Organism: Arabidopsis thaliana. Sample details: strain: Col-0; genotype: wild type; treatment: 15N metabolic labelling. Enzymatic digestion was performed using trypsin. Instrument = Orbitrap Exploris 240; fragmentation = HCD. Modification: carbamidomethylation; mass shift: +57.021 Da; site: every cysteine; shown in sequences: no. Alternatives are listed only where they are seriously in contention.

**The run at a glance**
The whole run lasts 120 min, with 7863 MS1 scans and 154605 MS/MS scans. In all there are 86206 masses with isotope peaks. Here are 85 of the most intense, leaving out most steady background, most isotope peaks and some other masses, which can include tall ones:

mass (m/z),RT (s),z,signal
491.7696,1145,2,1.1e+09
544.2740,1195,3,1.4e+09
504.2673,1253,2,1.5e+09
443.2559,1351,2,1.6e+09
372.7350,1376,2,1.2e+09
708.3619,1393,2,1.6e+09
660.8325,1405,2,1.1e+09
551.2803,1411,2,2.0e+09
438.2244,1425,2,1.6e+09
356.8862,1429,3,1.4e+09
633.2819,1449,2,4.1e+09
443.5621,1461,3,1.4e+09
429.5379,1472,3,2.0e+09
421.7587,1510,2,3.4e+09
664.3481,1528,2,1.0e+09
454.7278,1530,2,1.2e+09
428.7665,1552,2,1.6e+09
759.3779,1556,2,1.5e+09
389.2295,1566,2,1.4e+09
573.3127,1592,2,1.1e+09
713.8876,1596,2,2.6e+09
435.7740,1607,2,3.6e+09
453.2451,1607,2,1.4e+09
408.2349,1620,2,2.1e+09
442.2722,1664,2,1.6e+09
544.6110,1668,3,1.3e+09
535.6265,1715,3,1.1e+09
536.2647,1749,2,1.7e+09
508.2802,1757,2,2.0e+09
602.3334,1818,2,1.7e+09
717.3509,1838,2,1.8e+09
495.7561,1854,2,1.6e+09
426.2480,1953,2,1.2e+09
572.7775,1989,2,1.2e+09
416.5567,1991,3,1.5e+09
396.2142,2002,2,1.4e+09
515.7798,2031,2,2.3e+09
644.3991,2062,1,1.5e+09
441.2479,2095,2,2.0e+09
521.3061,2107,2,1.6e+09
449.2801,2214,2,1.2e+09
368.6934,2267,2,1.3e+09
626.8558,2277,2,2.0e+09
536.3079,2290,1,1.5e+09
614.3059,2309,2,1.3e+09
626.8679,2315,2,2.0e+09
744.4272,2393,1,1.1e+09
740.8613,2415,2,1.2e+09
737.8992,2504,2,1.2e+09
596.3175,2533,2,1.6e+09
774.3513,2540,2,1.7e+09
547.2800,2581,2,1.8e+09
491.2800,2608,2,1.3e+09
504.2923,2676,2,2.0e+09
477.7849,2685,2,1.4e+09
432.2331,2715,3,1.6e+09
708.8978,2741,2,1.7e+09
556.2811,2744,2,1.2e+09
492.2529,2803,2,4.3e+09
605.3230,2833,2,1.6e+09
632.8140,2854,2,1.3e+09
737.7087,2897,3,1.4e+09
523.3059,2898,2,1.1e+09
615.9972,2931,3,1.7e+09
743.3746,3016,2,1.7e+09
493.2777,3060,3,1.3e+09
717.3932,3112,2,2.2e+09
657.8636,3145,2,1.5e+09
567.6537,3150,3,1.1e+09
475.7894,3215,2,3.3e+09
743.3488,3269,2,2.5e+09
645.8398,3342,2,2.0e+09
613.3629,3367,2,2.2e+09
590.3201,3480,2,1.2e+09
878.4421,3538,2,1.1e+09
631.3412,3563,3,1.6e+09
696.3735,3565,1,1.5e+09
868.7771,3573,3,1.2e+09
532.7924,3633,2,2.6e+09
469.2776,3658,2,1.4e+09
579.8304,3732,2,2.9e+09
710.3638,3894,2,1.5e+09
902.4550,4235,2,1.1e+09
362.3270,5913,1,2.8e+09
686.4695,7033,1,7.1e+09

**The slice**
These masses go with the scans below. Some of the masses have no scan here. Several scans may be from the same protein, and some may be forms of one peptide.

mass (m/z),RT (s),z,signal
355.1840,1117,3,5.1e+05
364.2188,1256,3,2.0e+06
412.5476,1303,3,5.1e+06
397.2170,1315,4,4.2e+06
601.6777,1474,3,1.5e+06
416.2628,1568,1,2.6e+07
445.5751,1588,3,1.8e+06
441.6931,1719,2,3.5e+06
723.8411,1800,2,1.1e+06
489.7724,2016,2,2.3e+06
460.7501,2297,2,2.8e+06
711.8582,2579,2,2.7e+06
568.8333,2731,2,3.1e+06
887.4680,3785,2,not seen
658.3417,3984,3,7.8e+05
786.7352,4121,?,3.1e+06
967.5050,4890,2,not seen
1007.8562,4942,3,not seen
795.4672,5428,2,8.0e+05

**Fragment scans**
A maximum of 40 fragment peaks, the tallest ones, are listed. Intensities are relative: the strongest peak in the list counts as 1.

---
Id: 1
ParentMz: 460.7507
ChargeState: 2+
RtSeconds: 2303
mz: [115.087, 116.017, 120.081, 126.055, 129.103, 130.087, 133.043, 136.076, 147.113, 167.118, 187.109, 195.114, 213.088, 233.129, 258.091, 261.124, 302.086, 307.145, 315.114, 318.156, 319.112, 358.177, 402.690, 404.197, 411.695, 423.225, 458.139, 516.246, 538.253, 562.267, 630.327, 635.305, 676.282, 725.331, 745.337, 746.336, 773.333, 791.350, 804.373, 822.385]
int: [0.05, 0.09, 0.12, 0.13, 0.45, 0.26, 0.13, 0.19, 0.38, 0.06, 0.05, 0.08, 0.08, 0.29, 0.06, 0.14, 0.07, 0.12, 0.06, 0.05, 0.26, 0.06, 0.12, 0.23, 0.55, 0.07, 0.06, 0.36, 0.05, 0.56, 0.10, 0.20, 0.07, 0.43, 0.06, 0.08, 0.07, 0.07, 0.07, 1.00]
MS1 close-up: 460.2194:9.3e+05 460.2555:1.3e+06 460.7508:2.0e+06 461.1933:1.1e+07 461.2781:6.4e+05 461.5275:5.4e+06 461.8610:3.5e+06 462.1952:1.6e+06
Best match: none found

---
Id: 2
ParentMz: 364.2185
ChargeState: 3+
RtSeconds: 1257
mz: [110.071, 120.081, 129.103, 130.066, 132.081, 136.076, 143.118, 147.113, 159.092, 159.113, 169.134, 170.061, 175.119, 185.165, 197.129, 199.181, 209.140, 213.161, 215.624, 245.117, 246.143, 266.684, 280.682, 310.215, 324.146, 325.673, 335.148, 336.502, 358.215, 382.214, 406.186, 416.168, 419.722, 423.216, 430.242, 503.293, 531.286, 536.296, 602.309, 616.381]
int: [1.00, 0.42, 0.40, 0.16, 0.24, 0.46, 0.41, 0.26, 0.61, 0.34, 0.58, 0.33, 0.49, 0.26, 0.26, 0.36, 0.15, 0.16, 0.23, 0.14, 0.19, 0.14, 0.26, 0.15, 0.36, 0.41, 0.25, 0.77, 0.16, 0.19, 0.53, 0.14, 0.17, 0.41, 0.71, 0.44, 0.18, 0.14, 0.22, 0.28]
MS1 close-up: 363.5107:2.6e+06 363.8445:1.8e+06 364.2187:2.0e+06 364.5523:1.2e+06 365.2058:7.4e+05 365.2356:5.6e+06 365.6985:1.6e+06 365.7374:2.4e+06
Best match: PVILHTPTGR, almost certain, 98%
Identified fragments: {"175.12": "y1", "430.24": "y4", "215.62": "y4++", "531.29": "y5", "197.13": "b2", "310.22": "b3", "280.68": "b5++", "325.67": "y6-H2O++", "382.21": "y7-H2O++", "169.13": "a2", "358.22": "p-H2O+++", "110.07": "H immonium"}

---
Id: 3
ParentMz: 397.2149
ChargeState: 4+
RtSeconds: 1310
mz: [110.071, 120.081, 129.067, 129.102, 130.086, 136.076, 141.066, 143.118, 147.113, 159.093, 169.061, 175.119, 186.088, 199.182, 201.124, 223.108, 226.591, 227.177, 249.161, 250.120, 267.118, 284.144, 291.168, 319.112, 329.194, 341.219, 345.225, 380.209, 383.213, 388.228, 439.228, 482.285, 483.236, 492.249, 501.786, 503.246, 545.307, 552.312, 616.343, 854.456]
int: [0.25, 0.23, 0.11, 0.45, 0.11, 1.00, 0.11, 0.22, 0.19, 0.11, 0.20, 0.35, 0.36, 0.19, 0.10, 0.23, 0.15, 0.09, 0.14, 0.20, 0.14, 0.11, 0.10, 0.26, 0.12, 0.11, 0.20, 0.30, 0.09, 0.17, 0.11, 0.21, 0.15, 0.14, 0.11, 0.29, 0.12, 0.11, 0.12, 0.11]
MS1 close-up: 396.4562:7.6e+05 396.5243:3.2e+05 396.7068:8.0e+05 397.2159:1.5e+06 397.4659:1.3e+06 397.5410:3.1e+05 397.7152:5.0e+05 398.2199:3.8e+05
Best match: IINYVEDEKHGIR, almost certain, 99%
Identified fragments: {"175.12": "y1", "345.23": "y3", "482.29": "y4", "854.46": "y7", "492.25": "y8++", "227.18": "b2", "341.22": "b3", "199.18": "a2", "110.07": "H immonium", "136.08": "Y immonium"}

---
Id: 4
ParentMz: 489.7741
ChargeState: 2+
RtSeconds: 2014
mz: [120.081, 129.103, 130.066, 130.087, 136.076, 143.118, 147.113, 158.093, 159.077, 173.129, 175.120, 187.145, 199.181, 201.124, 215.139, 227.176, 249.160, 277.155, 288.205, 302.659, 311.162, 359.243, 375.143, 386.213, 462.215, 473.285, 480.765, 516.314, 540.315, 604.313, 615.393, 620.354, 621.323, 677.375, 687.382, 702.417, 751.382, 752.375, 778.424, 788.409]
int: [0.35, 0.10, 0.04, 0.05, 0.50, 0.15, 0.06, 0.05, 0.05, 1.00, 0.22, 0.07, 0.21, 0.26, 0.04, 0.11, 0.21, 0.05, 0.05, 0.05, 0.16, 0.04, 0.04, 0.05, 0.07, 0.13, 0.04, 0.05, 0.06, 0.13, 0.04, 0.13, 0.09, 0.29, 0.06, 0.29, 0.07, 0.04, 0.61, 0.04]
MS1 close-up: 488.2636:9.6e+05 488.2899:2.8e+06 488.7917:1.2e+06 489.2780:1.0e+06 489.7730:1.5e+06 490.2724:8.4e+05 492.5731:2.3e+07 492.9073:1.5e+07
Best match: SLTGFNALR, almost certain, 99%
Identified fragments: {"175.12": "y1", "288.21": "y2", "359.24": "y3", "473.29": "y4", "620.35": "y5", "677.38": "y6", "778.42": "y7", "201.12": "b2", "158.09": "y1-NH3", "173.13": "a2", "480.77": "p-H2O++", "159.08": "int. TG", "187.15": "int. LT-CO", "215.14": "int. LT", "120.08": "F immonium"}

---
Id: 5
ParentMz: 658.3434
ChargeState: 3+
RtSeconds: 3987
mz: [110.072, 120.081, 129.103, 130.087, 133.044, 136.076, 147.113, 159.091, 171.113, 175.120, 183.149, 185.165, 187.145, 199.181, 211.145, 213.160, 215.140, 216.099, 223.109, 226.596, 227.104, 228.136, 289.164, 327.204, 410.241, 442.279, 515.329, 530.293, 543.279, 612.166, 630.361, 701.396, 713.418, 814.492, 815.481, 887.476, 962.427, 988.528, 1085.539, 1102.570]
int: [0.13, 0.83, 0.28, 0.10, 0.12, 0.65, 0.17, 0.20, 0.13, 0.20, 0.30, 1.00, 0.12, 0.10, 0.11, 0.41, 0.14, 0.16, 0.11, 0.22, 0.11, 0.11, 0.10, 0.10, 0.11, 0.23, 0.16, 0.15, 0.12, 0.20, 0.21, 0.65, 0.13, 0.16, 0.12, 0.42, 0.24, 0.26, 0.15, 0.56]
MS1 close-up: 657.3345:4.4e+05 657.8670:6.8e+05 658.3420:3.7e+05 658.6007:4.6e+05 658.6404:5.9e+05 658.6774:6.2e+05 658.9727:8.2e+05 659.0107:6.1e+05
Best match: PSKVEFLPLGFDEFYGK, about even, 50%
Identified fragments: {"147.11": "y1", "962.43": "y8", "129.10": "y1-H2O", "130.09": "y1-NH3", "120.08": "F immonium", "136.08": "Y immonium"}

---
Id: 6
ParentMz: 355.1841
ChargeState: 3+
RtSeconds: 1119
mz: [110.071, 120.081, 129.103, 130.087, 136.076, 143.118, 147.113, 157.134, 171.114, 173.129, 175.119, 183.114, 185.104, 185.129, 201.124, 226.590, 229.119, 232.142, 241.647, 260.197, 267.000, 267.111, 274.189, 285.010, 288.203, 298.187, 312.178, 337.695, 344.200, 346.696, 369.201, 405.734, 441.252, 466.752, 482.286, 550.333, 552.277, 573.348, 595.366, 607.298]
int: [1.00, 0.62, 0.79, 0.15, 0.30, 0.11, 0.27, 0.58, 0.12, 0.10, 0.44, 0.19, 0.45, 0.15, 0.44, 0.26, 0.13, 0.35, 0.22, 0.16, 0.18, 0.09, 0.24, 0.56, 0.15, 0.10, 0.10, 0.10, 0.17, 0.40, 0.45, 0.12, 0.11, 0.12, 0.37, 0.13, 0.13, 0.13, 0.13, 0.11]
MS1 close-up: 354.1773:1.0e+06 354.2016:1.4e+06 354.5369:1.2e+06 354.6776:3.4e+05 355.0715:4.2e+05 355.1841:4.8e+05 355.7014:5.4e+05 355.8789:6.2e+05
Best match: MSSAHVYLR, almost certain, 99%
Identified fragments: {"175.12": "y1", "288.20": "y2", "550.33": "y4", "344.20": "y5++", "466.75": "y8++", "110.07": "H immonium", "136.08": "Y immonium"}

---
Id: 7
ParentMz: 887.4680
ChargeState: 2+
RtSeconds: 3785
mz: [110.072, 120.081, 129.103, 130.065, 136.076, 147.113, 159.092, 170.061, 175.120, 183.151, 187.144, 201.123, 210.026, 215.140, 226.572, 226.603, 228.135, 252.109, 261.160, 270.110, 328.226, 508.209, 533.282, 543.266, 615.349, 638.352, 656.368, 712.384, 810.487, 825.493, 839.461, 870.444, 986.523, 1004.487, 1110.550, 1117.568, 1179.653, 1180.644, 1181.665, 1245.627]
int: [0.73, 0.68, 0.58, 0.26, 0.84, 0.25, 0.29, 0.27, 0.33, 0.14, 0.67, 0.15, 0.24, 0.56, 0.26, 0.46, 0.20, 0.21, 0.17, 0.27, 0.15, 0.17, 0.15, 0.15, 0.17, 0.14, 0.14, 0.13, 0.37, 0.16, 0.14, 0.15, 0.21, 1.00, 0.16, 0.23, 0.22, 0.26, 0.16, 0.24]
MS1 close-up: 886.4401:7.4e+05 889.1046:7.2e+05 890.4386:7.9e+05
Best match: TLLAEGAIPMGSVAWEK as its M+1 isotope, highly likely, 90%
Identified fragments: {"147.11": "y1", "533.28": "y4", "1004.49": "y9", "1117.57": "y10", "1245.63": "y12", "215.14": "b2", "328.23": "b3", "656.37": "b7", "129.10": "y1-H2O", "638.35": "b7-H2O", "187.14": "a2", "159.09": "W immonium"}

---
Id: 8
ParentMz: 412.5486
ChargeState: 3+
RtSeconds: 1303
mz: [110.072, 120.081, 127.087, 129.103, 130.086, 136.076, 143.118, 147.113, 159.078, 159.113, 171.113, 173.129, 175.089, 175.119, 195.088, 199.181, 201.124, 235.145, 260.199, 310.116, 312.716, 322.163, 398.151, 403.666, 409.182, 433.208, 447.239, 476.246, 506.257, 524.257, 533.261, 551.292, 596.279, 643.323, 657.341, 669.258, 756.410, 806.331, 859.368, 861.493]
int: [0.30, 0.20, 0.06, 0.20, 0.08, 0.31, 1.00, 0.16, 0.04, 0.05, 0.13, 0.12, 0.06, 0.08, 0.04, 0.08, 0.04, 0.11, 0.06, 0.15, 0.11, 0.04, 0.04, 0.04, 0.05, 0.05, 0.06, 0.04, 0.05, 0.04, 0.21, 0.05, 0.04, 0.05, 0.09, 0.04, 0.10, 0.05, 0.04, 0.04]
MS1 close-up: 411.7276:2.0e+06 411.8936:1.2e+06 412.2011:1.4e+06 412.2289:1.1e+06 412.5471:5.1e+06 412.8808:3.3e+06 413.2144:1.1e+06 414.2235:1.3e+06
Best match: GLDGHVMEHLK, almost certain, 99%
Identified fragments: {"147.11": "y1", "260.20": "y2", "657.34": "y5", "756.41": "y6", "447.24": "y7++", "533.26": "y9++", "171.11": "b2", "129.10": "y1-H2O", "130.09": "y1-NH3", "524.26": "y9-H2O++", "143.12": "a2", "195.09": "int. GH", "310.12": "int. DGH", "398.15": "int. MEH", "409.18": "int. DGHV", "110.07": "H immonium"}

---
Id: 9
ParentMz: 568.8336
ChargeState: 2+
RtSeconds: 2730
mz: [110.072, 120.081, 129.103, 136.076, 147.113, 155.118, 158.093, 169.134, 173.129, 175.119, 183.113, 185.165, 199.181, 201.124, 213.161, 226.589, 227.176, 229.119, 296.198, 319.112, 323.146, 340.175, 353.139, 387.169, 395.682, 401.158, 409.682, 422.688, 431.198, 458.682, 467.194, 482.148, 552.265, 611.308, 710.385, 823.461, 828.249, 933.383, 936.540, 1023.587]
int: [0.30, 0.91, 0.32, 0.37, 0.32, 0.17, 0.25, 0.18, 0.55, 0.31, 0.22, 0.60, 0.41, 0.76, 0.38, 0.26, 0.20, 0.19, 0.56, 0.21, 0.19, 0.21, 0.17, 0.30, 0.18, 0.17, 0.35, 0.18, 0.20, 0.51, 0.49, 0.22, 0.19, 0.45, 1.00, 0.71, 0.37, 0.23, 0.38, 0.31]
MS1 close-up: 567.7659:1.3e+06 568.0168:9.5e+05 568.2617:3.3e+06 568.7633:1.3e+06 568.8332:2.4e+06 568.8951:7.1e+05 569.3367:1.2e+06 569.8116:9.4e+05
Best match: LSLLVTEAYK, almost certain, 99%
Identified fragments: {"147.11": "y1", "611.31": "y5", "710.39": "y6", "823.46": "y7", "936.54": "y8", "1023.59": "y9", "201.12": "b2", "129.10": "y1-H2O", "183.11": "b2-H2O", "296.20": "b3-H2O", "173.13": "a2", "136.08": "Y immonium"}

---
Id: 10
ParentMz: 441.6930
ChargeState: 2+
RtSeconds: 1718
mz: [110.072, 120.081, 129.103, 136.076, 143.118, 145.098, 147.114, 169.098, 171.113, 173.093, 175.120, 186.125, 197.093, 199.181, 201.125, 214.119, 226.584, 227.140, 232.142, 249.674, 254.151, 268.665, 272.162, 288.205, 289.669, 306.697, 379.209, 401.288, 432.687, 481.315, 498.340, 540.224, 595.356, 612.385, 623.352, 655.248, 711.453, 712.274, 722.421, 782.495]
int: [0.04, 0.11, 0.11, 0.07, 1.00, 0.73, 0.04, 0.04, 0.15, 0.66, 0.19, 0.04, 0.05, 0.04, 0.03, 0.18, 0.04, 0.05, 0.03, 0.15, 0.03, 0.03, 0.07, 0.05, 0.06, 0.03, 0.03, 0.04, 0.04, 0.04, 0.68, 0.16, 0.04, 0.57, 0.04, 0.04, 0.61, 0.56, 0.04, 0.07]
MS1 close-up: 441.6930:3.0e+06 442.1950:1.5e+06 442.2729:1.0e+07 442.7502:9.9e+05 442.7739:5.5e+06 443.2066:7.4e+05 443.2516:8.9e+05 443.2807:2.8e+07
Best match: none found

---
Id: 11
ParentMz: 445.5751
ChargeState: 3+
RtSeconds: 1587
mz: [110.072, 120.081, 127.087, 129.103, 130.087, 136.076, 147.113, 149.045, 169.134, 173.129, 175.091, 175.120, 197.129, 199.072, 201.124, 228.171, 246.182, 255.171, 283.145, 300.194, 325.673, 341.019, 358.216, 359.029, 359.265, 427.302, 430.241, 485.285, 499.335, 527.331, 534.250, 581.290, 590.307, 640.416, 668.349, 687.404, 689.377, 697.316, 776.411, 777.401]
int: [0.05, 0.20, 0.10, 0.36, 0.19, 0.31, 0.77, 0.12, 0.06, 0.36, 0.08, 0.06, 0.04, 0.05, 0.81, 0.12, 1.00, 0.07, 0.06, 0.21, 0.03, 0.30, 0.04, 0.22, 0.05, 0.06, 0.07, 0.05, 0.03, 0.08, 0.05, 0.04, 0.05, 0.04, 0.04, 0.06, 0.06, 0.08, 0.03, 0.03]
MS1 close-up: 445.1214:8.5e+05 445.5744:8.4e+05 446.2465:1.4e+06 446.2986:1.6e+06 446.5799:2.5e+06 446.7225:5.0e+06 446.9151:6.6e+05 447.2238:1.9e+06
Best match: EDPVILHTPTGR, more likely than not, 65%; else ALIEAM[Oxidation]EKADVK as its M+1 isotope, less likely, 5%
Identified fragments (best match): {"175.12": "y1", "430.24": "y4", "668.35": "y6", "325.67": "y6-H2O++", "110.07": "H immonium"}

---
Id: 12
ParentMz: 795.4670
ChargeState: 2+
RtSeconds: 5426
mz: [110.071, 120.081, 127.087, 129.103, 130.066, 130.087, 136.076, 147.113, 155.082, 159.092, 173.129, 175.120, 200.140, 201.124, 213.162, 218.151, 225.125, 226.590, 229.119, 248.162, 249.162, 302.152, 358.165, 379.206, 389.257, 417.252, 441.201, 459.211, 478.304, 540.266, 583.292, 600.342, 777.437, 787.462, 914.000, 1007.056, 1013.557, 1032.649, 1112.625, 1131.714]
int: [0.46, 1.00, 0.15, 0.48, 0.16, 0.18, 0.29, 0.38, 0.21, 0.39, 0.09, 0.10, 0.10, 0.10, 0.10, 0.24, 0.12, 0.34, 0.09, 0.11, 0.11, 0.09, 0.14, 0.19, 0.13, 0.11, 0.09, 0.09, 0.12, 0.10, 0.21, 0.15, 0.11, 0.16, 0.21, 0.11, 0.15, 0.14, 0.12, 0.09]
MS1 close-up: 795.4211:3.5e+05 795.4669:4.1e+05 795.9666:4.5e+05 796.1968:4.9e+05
Best match: [Acetyl]-SLDTVDKLVVFLAK, almost certain, 99%
Identified fragments: {"147.11": "y1", "218.15": "y2", "478.30": "y4", "1032.65": "y9", "1131.71": "y10", "358.17": "b3", "459.21": "b4", "1013.56": "b9", "1112.63": "b10", "129.10": "y1-H2O", "130.09": "y1-NH3", "200.14": "y2-H2O", "201.12": "y2-NH3", "225.13": "b2-H2O", "441.20": "b4-H2O", "540.27": "b5-H2O", "120.08": "F immonium"}

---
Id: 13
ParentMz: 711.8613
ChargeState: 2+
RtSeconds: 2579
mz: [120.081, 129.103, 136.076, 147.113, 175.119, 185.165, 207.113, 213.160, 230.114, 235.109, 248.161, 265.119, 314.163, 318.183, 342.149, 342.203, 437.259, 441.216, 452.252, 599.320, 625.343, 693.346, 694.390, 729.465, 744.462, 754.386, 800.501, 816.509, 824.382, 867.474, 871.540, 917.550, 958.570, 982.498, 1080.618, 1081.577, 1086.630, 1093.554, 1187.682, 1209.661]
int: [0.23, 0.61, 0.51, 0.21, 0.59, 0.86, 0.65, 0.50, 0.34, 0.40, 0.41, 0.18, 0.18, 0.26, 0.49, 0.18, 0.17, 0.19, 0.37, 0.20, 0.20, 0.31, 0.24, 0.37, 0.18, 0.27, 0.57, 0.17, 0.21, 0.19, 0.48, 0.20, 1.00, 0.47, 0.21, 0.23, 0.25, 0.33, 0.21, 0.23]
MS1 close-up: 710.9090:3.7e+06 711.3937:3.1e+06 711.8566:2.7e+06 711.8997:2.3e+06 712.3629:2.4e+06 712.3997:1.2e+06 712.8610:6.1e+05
Best match: [Gln->pyro-Glu]-QMVVDIEGHVNKA, highly likely, 90%
Identified fragments: {"625.34": "y6", "754.39": "y7", "867.47": "y8", "982.50": "y9", "342.15": "b3", "441.22": "b4"}

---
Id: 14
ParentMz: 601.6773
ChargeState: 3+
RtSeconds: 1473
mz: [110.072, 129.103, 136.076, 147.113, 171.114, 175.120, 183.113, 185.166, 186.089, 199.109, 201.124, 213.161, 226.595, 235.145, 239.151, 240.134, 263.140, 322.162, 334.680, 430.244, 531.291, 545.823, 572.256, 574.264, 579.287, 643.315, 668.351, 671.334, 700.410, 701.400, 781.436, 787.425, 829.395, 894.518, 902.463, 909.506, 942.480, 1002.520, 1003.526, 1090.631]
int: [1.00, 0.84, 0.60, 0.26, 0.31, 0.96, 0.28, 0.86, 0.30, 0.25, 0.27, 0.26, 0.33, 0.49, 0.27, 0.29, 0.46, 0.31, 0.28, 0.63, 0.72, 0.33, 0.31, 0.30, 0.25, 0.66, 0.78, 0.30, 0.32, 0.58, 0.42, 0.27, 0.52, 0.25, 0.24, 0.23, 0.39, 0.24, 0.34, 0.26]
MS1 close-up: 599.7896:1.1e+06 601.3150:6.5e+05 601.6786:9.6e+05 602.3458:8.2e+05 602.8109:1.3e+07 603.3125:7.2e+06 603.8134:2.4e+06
Compared with scan 2, the neutral mass is about 712.38 Da heavier. Shared peaks include scan 2's y1, y4 and y5. Moved by the same mass: that scan's b2 to 909.51 (b8 here).
Best match: LVQKEDPVILHTPTGR, almost certain, 99%
Identified fragments: {"175.12": "y1", "430.24": "y4", "531.29": "y5", "668.35": "y6", "334.68": "y6++", "781.44": "y7", "894.52": "y8", "1090.63": "y10", "545.82": "y10++", "213.16": "b2", "909.51": "b8", "787.43": "y14-NH3++", "185.17": "a2", "171.11": "int. TP-CO", "199.11": "int. TP", "110.07": "H immonium"}

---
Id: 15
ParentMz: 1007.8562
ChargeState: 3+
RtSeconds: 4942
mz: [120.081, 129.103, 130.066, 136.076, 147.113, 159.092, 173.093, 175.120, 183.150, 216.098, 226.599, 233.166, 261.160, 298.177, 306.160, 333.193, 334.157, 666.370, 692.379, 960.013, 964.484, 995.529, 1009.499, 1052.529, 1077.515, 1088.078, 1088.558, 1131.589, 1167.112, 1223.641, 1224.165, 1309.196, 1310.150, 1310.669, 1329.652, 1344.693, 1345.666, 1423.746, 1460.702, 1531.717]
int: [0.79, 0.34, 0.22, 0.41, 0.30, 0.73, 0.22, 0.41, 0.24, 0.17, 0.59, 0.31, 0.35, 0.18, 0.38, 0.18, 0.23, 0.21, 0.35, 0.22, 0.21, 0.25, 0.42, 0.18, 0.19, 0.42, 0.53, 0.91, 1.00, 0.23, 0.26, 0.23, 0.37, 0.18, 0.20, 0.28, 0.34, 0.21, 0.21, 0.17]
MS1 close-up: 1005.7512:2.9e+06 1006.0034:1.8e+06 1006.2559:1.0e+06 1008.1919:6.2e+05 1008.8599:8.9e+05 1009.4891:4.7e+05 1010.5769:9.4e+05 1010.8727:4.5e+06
Best match: WFAGNLASGGAAGASSLLFVYSLDYARTR, highly likely, 90%
Identified fragments: {"175.12": "y1", "666.37": "y5", "960.01": "y17++", "995.53": "y18++", "1088.08": "y21++", "1131.59": "y22++", "1167.11": "y23++", "1223.64": "y24++", "1309.20": "y26++", "1344.69": "y27++", "334.16": "b2", "964.48": "y8-NH3", "306.16": "a2", "216.10": "int. ASG", "233.17": "int. LF-CO", "261.16": "int. LF", "120.08": "F immonium", "136.08": "Y immonium", "159.09": "W immonium"}

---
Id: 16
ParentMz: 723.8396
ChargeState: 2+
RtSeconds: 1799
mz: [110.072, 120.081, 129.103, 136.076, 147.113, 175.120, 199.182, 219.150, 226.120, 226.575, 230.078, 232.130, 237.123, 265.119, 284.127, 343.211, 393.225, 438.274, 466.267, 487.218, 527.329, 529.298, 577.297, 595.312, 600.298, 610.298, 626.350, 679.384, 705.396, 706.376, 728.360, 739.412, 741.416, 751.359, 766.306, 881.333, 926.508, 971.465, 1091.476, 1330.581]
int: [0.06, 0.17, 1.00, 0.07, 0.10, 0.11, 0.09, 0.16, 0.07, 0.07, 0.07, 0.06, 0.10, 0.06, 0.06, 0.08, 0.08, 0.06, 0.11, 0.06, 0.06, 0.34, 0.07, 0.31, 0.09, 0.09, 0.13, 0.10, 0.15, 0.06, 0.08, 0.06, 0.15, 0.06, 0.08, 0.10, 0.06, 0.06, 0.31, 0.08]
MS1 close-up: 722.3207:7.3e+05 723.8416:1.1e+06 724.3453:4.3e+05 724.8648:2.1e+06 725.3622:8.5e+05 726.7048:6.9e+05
Best match: NKDELQSDGLDNV, highly likely, 90%
Identified fragments: {"232.13": "y2", "487.22": "b4", "600.30": "b5", "728.36": "b6", "226.12": "b2-NH3"}

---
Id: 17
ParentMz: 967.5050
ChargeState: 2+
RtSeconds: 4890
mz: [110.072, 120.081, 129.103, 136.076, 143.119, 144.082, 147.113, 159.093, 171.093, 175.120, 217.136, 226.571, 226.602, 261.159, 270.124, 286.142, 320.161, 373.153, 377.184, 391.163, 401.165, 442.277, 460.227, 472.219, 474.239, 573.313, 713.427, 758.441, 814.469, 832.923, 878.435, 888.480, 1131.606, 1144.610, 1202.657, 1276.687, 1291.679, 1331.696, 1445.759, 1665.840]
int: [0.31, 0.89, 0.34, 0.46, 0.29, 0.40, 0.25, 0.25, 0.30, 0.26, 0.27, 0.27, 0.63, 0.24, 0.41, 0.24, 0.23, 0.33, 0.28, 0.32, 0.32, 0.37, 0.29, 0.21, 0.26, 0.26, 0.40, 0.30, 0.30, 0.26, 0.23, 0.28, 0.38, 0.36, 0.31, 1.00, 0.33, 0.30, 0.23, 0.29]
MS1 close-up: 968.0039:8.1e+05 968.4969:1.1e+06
Best match: EFNVLEAGLWNSISLNK, highly likely, 90%
Identified fragments: {"147.11": "y1", "261.16": "y2", "1202.66": "y11", "1331.70": "y12", "391.16": "b3", "129.10": "y1-H2O", "373.15": "b3-H2O", "472.22": "b4-H2O", "120.08": "F immonium", "159.09": "W immonium"}

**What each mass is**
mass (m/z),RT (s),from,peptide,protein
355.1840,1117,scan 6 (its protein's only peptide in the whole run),MSSAHVYLR,hypothetical protein (A0A7G2F741) (rests on one peptide)
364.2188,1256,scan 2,PVILHTPTGR,TIC100
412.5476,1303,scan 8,GLDGHVMEHLK,AT4G23670 protein (Q9SUR0)
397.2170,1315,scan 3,IINYVEDEKHGIR,TIC100
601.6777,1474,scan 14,LVQKEDPVILHTPTGR,TIC100
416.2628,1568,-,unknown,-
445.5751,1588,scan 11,EDPVILHTPTGR (uncertain),"TIC100, if the peptide is right"
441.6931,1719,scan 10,unknown,-
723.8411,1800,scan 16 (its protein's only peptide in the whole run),NKDELQSDGLDNV,RBL19 (rests on one peptide)
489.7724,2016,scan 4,SLTGFNALR,PEX11B
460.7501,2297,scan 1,unknown,-
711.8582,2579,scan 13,[Gln->pyro-Glu]-QMVVDIEGHVNKA,AT4G23670 protein (Q9SUR0)
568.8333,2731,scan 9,LSLLVTEAYK,At4g30620
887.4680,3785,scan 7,TLLAEGAIPMGSVAWEK as its M+1 isotope,At1g60990
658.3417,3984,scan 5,PSKVEFLPLGFDEFYGK (uncertain),"TIC100, if the peptide is right"
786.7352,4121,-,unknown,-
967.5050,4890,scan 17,EFNVLEAGLWNSISLNK,At1g60990
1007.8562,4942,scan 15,WFAGNLASGGAAGASSLLFVYSLDYARTR,AAC1 (or a close relative)
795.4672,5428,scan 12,[Acetyl]-SLDTVDKLVVFLAK,PEX11B

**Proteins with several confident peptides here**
- Scans 2, 3 and 14: 3 peptides of Protein TIC 100 (TIC100, Q8LPR8). These scans cover residues 504-532 of its 871 residues. Scans 5 and 11 may belong here too.
- Scans 4 and 12: 2 peptides of Peroxisomal membrane protein 11B (PEX11B, Q9STY0). These scans cover residues 2-15 and 67-75 of its 227 residues.
- Scans 7 and 17: 2 peptides of Putative transferase At1g60990, chloroplastic (At1g60990, Q681Y3). These scans cover residues 279-295 and 312-328 of its 432 residues.
- Scans 8 and 13: 2 peptides of AT4G23670 protein (At4g23670, Q9SUR0). These scans cover residues 86-96 and 139-151 of its 151 residues.